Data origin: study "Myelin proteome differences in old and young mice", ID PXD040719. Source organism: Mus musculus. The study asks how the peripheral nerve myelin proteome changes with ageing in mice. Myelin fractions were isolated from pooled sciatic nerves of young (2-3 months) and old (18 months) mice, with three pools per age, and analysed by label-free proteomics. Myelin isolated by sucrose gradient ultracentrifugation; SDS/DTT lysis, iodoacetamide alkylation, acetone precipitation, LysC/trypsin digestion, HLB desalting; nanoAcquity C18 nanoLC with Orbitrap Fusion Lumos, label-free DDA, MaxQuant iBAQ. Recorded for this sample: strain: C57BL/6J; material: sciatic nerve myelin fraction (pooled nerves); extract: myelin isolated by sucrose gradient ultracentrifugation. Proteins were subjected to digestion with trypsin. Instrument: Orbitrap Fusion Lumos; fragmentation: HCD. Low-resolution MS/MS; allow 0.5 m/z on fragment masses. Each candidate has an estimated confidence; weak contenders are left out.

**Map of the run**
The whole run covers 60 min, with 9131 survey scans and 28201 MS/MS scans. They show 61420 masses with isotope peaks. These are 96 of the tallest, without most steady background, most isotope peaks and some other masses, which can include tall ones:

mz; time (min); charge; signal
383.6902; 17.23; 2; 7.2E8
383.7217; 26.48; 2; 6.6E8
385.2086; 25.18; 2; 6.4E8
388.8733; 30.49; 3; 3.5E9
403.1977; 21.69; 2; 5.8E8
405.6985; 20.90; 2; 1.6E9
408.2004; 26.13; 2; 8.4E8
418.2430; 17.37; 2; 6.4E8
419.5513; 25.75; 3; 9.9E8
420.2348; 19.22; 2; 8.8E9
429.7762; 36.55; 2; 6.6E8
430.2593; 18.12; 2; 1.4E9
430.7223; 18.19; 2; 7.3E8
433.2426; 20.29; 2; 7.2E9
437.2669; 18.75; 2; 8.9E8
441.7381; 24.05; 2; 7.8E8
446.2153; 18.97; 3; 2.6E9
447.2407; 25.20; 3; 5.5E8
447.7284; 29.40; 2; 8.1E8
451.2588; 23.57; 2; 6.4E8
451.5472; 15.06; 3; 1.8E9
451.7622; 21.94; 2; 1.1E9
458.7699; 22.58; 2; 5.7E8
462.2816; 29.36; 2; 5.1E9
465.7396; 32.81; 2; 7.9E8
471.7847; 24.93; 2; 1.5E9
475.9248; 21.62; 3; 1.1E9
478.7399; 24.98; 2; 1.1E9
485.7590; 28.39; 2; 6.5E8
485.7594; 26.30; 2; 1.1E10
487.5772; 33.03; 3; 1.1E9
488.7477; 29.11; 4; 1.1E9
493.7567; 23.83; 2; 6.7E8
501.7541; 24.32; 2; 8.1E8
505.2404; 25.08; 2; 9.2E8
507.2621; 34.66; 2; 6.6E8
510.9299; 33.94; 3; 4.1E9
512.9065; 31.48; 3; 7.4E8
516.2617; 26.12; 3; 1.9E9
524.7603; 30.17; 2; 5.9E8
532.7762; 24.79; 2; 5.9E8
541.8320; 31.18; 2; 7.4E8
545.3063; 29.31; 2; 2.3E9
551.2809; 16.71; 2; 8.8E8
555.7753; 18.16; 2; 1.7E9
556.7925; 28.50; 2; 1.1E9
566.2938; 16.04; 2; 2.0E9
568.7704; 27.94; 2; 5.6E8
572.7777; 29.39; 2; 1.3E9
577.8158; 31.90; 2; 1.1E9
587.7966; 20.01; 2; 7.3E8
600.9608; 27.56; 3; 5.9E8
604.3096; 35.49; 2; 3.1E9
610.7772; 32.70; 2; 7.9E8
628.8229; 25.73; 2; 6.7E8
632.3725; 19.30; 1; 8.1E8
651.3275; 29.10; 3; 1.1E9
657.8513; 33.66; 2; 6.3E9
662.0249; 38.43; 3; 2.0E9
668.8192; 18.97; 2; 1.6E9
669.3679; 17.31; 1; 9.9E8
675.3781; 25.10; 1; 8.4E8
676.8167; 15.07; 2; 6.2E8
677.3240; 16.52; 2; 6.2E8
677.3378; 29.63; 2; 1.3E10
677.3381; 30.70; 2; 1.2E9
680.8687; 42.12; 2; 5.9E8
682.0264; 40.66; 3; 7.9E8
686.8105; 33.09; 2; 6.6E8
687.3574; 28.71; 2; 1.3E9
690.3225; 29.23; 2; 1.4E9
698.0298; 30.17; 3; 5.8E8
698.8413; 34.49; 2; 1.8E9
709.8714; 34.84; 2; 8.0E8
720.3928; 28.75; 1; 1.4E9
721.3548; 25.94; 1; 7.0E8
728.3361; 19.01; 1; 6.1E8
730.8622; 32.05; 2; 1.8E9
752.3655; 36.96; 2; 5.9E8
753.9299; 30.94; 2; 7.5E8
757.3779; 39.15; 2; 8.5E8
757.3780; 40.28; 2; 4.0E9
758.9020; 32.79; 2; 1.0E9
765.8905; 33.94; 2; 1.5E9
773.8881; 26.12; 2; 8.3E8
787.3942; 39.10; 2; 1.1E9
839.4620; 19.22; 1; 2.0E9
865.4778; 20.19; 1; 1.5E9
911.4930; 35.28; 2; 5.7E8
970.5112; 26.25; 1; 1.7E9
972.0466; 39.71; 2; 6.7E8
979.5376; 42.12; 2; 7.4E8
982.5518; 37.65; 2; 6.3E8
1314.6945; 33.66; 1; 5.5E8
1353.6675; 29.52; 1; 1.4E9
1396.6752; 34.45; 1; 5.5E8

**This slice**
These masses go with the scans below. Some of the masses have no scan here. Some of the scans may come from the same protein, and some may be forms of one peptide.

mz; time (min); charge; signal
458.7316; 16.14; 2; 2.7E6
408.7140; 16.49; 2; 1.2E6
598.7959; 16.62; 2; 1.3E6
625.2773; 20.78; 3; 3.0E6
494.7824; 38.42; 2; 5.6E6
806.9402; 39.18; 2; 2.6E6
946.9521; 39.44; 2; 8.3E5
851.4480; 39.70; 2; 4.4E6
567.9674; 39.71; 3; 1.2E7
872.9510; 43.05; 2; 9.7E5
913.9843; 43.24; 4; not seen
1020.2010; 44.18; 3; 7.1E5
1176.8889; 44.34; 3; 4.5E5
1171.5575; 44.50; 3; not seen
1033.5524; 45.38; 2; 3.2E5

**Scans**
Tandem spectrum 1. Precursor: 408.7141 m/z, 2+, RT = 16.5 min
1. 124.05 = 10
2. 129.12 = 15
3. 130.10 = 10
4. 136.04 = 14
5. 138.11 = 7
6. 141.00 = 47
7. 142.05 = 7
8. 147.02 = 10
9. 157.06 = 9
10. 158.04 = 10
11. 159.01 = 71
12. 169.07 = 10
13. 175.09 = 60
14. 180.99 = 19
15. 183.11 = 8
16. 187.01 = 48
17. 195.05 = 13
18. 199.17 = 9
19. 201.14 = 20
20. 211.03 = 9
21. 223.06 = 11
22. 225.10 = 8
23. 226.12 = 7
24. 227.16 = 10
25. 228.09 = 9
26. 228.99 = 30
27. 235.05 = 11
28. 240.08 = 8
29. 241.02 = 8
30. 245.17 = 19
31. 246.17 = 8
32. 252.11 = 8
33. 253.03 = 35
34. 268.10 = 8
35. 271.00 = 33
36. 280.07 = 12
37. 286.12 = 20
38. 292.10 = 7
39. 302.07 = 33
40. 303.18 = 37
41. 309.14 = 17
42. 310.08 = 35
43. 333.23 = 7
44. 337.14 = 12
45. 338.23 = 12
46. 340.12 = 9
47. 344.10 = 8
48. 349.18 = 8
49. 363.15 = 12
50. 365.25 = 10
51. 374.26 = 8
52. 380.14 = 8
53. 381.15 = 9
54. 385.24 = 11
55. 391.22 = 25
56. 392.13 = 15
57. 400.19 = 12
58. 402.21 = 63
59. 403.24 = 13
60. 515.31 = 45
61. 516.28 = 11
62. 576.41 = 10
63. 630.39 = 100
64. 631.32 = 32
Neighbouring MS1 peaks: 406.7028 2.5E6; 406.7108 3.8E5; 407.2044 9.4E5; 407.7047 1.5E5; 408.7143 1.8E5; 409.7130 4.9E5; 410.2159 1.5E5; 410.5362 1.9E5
Best candidate: GEDLVQR (very high)
Annotation:
157.06,y(1)-H2O
158.04,y(1)-NH3
159.01,a(2)
169.07,b(2)-H2O
175.09,y(1)
187.01,b(2)
286.12,y(2)-NH3
302.07,b(3)
303.18,y(2)
380.14,y(6)++
385.24,y(3)-NH3
402.21,y(3)
403.24,y(3) 13C
515.31,y(4)
516.28,y(4) 13C
630.39,y(5)
631.32,y(5) 13C

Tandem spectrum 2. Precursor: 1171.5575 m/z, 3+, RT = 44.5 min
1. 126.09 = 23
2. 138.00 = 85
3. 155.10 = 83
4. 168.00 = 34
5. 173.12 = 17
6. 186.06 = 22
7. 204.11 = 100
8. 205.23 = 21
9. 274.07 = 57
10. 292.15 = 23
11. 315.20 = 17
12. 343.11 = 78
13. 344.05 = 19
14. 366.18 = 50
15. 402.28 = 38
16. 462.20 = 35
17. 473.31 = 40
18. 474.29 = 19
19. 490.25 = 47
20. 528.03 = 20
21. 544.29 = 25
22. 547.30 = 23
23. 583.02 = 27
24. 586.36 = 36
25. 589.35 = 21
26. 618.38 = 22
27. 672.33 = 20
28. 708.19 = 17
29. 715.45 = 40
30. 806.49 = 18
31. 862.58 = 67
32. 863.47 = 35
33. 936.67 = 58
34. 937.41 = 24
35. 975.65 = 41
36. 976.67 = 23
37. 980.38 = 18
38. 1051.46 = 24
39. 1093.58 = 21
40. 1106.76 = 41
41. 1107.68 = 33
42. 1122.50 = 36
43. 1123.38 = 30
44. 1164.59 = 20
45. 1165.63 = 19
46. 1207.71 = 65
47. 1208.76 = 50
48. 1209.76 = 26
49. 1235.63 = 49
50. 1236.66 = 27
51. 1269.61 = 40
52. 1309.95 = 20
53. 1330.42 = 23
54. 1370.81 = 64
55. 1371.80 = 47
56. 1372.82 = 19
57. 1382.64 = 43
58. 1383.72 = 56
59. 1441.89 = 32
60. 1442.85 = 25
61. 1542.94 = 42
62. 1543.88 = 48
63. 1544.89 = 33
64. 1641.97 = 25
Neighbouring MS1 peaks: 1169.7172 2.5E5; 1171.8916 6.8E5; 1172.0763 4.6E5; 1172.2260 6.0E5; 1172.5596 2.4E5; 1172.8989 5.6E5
Best candidate: IPDDMSFSEAAAFPMNFVTAYTMLFEIANLR (very high)
Annotation:
402.28,y(3)
473.31,y(4)
544.29,a(5)
547.30,b(10)++
583.02,b(11)++
586.36,y(5)
618.38,b(12)++
715.45,y(6)
806.49,b(7)
862.58,y(7)
863.47,y(7) 13C
936.67,b(17)++
975.65,y(8)
976.67,y(8) 13C
1093.58,b(10)
1106.76,y(9)
1107.68,y(9) 13C
1164.59,b(11)
1207.71,y(10)
1208.76,y(10) 13C
1235.63,b(12)
1236.66,b(12) 13C
1269.61,b(23)++
1370.81,y(11)
1371.80,y(11) 13C
1382.64,b(13)
1441.89,y(12)
1442.85,y(12) 13C
1542.94,y(13)
1543.88,y(13) 13C
1641.97,y(14)

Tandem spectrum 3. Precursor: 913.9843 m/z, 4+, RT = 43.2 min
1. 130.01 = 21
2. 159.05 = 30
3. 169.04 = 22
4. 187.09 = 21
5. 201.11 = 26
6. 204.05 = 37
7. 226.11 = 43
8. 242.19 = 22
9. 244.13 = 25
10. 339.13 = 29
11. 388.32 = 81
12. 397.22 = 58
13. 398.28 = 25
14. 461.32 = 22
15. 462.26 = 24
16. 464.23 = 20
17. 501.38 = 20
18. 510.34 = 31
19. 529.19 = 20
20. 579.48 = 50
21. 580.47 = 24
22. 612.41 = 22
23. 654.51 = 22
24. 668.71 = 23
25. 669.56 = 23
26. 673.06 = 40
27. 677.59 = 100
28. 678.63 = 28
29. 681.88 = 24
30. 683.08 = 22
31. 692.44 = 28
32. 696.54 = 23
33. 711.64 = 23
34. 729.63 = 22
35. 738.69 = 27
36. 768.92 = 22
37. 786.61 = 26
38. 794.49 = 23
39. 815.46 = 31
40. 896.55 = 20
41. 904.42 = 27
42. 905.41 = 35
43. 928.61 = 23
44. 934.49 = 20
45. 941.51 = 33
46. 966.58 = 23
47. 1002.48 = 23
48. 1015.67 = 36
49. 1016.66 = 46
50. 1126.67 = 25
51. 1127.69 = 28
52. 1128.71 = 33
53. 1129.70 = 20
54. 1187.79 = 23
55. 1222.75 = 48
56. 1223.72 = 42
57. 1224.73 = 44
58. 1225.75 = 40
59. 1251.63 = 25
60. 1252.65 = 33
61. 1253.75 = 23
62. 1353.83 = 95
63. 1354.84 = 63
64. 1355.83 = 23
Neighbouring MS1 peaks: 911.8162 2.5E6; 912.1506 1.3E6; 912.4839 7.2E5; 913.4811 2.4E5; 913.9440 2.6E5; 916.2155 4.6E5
Best candidate: not identified

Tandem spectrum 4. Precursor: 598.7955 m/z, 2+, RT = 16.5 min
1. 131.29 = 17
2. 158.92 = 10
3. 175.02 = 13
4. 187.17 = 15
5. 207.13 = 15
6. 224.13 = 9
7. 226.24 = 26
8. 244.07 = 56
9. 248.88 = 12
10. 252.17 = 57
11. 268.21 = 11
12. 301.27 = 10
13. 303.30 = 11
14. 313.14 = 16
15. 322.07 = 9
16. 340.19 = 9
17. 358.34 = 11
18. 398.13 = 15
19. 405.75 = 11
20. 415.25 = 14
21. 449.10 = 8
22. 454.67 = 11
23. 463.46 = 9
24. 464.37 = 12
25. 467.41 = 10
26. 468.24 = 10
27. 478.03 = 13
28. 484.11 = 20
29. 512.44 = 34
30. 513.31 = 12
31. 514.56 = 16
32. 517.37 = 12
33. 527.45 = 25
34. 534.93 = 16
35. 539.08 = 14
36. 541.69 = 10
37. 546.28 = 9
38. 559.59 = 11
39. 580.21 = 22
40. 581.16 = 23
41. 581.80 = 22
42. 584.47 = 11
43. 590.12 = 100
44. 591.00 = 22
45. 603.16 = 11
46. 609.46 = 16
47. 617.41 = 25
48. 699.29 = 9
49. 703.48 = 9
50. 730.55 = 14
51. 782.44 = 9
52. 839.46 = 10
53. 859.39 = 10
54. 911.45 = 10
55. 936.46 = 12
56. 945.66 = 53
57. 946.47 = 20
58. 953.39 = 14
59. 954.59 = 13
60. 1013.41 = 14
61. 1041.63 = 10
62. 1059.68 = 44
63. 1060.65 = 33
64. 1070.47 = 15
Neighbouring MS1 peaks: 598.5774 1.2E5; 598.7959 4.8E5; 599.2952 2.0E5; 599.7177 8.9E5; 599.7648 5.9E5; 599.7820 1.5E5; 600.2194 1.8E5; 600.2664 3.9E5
Best candidate: HNSQLCVGNPK (very high)
Annotation:
224.13,a(2)
226.24,y(2)-H2O
244.07,y(2)
252.17,b(2)
322.07,b(3)-NH3
340.19,y(3)-H2O
358.34,y(3)
415.25,y(4)
467.41,b(4)
514.56,y(5)
580.21,b(5)
590.12,parent-H2O++
617.41,y(6)
730.55,y(7)
782.44,b(7)
839.46,b(8)
936.46,b(9)-NH3
945.66,y(9)
946.47,y(9) 13C
953.39,b(9)
1041.63,y(10)-H2O
1059.68,y(10)
1060.65,y(10) 13C

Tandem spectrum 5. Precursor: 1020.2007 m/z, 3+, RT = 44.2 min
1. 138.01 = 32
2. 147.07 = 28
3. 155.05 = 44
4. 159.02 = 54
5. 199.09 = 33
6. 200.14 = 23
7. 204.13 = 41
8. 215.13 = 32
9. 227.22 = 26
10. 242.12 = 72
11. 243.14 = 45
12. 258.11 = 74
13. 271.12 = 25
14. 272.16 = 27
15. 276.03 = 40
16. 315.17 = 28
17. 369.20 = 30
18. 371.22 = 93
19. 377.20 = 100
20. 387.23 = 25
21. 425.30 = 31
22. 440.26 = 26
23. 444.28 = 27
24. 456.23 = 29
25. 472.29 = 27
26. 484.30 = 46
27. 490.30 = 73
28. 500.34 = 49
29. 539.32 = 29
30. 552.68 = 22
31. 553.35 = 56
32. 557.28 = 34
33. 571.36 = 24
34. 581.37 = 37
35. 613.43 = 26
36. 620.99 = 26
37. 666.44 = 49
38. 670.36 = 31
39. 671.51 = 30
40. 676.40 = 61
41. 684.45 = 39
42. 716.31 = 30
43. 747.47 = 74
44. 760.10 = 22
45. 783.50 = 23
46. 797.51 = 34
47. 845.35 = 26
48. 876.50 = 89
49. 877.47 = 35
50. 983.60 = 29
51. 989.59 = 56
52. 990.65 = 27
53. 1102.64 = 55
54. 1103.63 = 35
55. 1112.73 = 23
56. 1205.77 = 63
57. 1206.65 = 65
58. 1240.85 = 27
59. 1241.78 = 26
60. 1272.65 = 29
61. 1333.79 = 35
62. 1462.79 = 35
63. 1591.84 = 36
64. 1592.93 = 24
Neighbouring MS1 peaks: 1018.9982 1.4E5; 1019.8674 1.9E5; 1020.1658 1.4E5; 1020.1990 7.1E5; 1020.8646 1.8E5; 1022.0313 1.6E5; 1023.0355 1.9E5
Best candidate: LQEISILWQELLEEQCLLEAWLTEK selected as M+1 (very high)
Annotation:
147.07,y(1)
159.02,immonium W
242.12,b(2)
371.22,b(3)
377.20,y(3)
456.23,a(4)
472.29,y(4)-H2O
484.30,b(4)
490.30,y(4)
553.35,b(5)-H2O
571.36,b(5)
620.99,b(10)++
666.44,b(6)-H2O
676.40,y(5)
684.45,b(6)
747.47,y(6)
797.51,b(7)
876.50,y(7)
877.47,y(7) 13C
983.60,b(8)
989.59,y(8)
990.65,y(8) 13C
1102.64,y(9)
1103.63,y(9) 13C
1205.77,y(10)
1333.79,y(11)
1462.79,y(12)
1591.84,y(13)
1592.93,y(13) 13C

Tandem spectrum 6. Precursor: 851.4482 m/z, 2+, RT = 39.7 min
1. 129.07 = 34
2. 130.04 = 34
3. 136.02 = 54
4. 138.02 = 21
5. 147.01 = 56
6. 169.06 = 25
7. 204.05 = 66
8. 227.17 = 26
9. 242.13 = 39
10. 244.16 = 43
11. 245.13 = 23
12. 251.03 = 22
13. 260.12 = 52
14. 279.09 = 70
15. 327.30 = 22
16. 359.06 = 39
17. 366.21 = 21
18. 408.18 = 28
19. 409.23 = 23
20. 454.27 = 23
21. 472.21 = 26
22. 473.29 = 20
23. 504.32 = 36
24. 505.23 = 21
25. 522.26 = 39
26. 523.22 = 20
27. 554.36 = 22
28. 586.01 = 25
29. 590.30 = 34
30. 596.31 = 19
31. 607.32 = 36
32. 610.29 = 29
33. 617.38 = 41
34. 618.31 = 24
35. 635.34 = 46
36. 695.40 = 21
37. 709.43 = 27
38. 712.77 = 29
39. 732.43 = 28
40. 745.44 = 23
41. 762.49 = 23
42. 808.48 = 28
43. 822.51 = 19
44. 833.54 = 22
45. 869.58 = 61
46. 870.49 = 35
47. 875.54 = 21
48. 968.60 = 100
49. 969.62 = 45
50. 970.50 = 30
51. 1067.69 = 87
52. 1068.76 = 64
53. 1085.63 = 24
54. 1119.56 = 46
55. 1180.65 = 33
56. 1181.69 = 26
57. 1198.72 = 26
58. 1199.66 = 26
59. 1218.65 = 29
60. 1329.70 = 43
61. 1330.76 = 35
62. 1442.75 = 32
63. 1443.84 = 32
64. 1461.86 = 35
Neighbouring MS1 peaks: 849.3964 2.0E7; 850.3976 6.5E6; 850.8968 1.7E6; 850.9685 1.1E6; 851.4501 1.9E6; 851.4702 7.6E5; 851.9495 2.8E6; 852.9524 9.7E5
Best candidate: YDENLVVHDIMLLK (very high)
Annotation:
129.07,y(1)-H2O
147.01,y(1)
242.13,y(2)-H2O
251.03,a(2)
260.12,y(2)
279.09,b(2)
408.18,b(3)
504.32,y(4)
522.26,b(4)
607.32,a(5)
617.38,y(5)
635.34,b(5)
732.43,y(6)
833.54,b(7)
869.58,y(7)
870.49,y(7) 13C
968.60,y(8)
969.62,y(8) 13C
1067.69,y(9)
1068.76,y(9) 13C
1085.63,b(9)
1180.65,y(10)
1181.69,y(10) 13C
1198.72,b(10)
1329.70,b(11)
1330.76,b(11) 13C
1442.75,b(12)
1443.84,b(12) 13C

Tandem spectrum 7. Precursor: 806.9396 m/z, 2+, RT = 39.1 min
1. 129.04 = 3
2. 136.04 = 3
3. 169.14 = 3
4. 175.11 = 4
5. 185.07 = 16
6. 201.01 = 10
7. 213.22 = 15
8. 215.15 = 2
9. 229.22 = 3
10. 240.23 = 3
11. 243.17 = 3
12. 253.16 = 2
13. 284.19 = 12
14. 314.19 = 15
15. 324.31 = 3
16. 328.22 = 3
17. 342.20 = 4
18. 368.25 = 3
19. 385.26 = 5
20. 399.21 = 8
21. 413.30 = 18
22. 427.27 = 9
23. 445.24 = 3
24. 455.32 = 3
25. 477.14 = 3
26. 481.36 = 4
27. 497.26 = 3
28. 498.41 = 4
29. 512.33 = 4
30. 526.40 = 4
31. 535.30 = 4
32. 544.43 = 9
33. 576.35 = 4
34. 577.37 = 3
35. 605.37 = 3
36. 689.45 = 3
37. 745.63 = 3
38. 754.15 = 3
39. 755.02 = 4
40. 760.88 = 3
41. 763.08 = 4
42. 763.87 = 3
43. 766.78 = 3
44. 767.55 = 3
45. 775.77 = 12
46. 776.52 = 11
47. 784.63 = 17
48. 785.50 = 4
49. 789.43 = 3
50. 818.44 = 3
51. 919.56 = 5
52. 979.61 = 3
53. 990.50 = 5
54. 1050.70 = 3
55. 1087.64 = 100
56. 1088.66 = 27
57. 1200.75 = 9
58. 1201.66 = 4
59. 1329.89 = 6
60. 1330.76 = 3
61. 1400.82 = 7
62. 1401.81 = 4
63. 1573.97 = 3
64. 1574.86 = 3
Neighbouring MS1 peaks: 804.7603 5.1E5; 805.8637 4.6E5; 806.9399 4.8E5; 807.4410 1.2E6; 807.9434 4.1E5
Best candidate: VLAELPATELVQACR (very high)
Annotation:
175.11,y(1)
213.22,b(2)
284.19,b(3)
385.26,a(4)
413.30,b(4)
498.41,a(5)
526.40,b(5)
544.43,y(10)++
576.35,y(5)
605.37,b(6)-H2O
689.45,y(6)
767.55,a(8)
818.44,y(7)
919.56,y(8)
990.50,y(9)
1087.64,y(10)
1088.66,y(10) 13C
1200.75,y(11)
1201.66,y(11) 13C
1329.89,y(12)
1330.76,y(12) 13C
1400.82,y(13)
1401.81,y(13) 13C

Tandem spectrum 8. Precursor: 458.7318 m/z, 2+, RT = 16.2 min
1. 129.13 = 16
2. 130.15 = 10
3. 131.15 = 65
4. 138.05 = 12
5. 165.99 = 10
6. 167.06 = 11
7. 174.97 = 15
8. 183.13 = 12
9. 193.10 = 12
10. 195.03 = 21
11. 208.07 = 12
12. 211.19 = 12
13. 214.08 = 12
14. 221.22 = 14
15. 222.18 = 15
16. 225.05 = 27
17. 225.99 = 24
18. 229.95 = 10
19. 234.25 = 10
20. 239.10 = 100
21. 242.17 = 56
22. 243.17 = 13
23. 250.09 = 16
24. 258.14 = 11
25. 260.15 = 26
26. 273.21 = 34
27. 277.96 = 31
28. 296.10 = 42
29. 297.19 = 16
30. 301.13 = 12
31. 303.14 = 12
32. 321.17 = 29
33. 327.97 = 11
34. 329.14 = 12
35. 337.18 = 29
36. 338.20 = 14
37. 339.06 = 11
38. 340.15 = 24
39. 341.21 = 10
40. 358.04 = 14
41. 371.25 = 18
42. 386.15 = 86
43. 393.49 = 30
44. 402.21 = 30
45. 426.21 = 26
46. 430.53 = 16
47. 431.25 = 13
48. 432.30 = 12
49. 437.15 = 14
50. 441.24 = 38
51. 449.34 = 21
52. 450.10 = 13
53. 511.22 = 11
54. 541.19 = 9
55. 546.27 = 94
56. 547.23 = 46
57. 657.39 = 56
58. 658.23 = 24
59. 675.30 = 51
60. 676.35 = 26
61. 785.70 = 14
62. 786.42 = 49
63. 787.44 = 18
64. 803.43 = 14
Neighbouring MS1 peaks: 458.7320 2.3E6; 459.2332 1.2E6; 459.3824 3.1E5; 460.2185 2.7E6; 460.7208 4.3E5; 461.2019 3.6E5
Best candidate: LQEPQACK (very high)
Annotation:
129.13,y(1)-H2O
214.08,a(2)
225.05,b(2)-NH3 or y(4)++
242.17,b(2)
250.09,y(2)
303.14,y(3)-H2O
321.17,y(3)
371.25,b(3)
402.21,y(7)++
449.34,y(4)
546.27,y(5)
547.23,y(5) 13C
675.30,y(6)
676.35,y(6) 13C
803.43,y(7)

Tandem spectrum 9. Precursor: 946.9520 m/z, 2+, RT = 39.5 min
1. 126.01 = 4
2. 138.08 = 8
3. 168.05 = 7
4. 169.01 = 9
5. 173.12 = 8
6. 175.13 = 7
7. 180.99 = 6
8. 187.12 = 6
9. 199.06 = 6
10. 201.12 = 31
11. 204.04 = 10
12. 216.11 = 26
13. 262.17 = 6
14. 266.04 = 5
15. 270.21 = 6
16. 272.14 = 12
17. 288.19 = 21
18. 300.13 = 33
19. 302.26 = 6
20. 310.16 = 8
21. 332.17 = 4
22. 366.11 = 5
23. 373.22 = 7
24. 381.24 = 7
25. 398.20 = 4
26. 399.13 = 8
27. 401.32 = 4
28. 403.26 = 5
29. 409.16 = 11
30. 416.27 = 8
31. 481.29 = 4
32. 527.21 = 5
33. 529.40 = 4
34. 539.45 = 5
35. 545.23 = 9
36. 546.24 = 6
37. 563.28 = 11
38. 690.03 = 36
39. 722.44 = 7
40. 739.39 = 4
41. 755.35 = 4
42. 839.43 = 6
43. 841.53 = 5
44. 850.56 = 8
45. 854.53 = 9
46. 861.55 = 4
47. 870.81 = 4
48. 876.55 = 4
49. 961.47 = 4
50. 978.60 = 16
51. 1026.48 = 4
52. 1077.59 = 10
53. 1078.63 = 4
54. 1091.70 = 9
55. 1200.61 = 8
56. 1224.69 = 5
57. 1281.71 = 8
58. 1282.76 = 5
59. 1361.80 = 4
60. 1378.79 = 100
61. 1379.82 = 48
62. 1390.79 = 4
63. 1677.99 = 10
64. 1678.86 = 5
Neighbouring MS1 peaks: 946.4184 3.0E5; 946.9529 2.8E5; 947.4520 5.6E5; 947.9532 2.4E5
Best candidate: SQPCVPGFVQQGFDDLR (very high)
Annotation:
175.13,y(1)
199.06,b(2)-NH3
216.11,b(2)
270.21,y(2)-H2O
288.19,y(2)
398.20,b(4)-H2O
399.13,b(4)-NH3
403.26,y(3)
416.27,b(4)
539.45,y(9)++
690.03,y(12)++
722.44,y(6)
739.39,y(13)++
839.43,y(15)++
850.56,y(7)
961.47,y(8)-NH3
978.60,y(8)
1026.48,b(10)-NH3
1077.59,y(9)
1078.63,y(9) 13C
1200.61,a(12)
1224.69,y(10)
1281.71,y(11)
1282.76,y(11) 13C
1361.80,y(12)-NH3
1378.79,y(12)
1379.82,y(12) 13C
1677.99,y(15)
1678.86,y(15) 13C

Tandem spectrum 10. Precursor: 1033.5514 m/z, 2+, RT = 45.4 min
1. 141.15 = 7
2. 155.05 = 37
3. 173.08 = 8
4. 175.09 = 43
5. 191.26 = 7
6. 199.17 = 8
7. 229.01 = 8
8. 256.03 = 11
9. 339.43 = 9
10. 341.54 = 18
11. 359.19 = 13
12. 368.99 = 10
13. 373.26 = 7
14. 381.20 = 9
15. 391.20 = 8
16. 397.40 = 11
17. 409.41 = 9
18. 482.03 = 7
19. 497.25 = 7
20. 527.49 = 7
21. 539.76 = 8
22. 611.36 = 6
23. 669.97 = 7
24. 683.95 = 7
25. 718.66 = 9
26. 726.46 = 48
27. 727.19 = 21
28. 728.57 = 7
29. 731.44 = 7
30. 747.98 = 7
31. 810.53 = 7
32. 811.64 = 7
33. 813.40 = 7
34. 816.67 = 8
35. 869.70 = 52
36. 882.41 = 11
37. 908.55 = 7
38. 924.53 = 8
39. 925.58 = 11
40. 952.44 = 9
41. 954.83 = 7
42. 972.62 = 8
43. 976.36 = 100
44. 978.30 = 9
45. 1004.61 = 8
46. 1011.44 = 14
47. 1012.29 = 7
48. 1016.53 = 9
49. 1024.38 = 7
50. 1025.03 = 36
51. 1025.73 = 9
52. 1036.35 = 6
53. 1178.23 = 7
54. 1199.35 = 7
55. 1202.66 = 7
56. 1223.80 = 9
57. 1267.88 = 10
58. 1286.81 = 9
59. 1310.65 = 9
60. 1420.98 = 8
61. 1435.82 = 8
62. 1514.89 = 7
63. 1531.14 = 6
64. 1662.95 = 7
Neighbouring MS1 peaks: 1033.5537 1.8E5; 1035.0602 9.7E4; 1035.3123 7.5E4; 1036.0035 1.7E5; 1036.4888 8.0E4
Best candidate: unassigned

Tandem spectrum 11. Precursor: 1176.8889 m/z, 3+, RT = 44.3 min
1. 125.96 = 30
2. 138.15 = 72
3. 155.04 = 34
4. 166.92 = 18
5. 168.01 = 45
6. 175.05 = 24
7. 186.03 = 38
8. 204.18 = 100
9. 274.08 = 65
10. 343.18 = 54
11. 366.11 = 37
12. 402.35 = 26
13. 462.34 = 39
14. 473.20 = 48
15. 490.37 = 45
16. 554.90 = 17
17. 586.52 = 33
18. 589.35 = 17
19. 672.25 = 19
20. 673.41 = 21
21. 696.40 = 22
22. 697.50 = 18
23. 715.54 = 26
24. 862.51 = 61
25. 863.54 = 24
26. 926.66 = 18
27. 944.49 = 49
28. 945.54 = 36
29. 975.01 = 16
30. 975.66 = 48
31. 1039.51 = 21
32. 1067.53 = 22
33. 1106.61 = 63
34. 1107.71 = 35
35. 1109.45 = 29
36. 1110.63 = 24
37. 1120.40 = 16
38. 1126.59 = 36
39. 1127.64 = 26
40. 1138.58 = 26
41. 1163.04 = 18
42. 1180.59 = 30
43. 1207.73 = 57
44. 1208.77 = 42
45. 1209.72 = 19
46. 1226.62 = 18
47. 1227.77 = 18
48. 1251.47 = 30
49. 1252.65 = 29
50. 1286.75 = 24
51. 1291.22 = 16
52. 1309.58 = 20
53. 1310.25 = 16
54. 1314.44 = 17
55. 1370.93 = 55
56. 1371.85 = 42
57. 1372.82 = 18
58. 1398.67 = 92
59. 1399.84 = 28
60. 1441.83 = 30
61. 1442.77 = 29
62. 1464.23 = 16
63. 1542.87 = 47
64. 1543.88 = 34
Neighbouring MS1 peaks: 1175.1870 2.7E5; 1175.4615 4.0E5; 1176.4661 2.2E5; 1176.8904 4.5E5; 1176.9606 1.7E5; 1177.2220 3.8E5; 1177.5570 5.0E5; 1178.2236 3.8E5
Compared with scan 2, this peptide measures about 15.99 Da heavier. The peaks in common include that scan's y(6), y(7), y(8), y(9), y(10), y(11), y(12) and y(13). Shifted by that mass, divided by the ion's charge: scan 2's b(10) to 1109.45, b(11) to 1180.59, b(12) to 1251.47, b(13) to 1398.67, b(17)++ to 944.49.
Best candidate: IPDDM[+15.9949]SFSEAAAFPMNFVTAYTMLFEIANLR (very high)
Annotation:
175.05,y(1)
402.35,y(3)
473.20,y(4)
586.52,y(5)
715.54,y(6)
862.51,y(7)
863.54,y(7) 13C
944.49,b(17)++
975.66,y(8)
1106.61,y(9)
1107.71,y(9) 13C
1109.45,b(10)
1110.63,b(10) 13C
1180.59,b(11)
1207.73,y(10)
1208.77,y(10) 13C
1251.47,b(12)
1252.65,b(12) 13C
1370.93,y(11)
1371.85,y(11) 13C
1398.67,b(13)
1399.84,b(13) 13C
1441.83,y(12)
1442.77,y(12) 13C
1542.87,y(13)
1543.88,y(13) 13C

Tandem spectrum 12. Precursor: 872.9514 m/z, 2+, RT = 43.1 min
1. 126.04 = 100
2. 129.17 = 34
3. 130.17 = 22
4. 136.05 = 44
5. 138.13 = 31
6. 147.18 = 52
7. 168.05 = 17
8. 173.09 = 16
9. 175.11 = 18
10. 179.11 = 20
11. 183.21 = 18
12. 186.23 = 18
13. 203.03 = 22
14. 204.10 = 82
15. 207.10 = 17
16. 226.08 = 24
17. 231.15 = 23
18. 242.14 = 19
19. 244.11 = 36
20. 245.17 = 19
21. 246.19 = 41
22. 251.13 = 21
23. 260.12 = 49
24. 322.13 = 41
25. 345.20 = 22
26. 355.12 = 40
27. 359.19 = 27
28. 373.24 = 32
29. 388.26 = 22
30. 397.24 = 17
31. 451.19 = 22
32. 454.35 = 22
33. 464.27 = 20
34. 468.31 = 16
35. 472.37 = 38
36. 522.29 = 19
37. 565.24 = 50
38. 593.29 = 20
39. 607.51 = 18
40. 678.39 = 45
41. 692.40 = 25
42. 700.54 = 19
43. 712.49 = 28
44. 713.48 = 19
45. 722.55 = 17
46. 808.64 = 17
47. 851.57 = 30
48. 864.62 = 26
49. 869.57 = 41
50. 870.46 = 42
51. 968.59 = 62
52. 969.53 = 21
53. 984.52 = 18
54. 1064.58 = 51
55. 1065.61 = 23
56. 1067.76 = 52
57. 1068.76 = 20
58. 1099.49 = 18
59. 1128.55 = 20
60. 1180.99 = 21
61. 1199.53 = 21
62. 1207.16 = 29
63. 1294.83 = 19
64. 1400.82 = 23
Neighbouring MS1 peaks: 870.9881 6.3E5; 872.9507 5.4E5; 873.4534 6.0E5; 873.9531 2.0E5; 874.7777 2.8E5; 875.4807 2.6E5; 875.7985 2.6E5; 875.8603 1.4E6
Against scan 6, the neutral mass is about 43.01 Da heavier. Recurring here: scan 6's y(1), y(2), y(7), y(8) and y(9). Shifted by that mass: scan 6's b(2) to 322.13, b(3) to 451.19, b(4) to 565.24, b(5) to 678.39, b(9) to 1128.55.
Best candidate: [+43.0058]-YDENLVVHDIMLLK (high)
Annotation:
129.17,y(1)-H2O
136.05,immonium Y
147.18,y(1)
179.11,a(1)
207.10,b(1)
242.14,y(2)-H2O
260.12,y(2)
322.13,b(2)
373.24,y(3)
451.19,b(3)
565.24,b(4)
678.39,b(5)
712.49,y(12)++
869.57,y(7)
968.59,y(8)
969.53,y(8) 13C
1067.76,y(9)
1068.76,y(9) 13C
1128.55,b(9)
1294.83,y(11)

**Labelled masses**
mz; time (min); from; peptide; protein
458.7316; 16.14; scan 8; LQEPQACK; Cma1
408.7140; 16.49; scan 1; GEDLVQR; Utrn
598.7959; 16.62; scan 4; HNSQLCVGNPK; Cma1
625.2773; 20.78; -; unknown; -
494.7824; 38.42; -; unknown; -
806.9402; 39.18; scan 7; VLAELPATELVQACR; Fbxo2
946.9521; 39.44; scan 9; SQPCVPGFVQQGFDDLR; Utrn
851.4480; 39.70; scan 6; YDENLVVHDIMLLK; Cma1
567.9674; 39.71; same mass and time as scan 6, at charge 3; YDENLVVHDIMLLK; Cma1
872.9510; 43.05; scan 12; [+43.0058]-YDENLVVHDIMLLK; Cma1
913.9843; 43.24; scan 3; unknown; -
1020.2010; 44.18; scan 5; LQEISILWQELLEEQCLLEAWLTEK selected as M+1; Utrn
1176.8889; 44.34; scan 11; IPDDM[+15.9949]SFSEAAAFPMNFVTAYTMLFEIANLR; Vat1l
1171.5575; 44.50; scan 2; IPDDMSFSEAAAFPMNFVTAYTMLFEIANLR; Vat1l
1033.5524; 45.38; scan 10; unknown; -

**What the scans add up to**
- Scans 1, 5 and 9: 3 peptides of Utrophin (Utrn, E9Q6R7). These scans cover residues 524-548, 867-883 and 2039-2045 of its 3430 residues.
- Scans 4, 6, 8 and 12: 3 peptides of Chymase (Cma1, P21844). These scans cover residues 102-115, 169-176 and 183-193 of its 247 residues.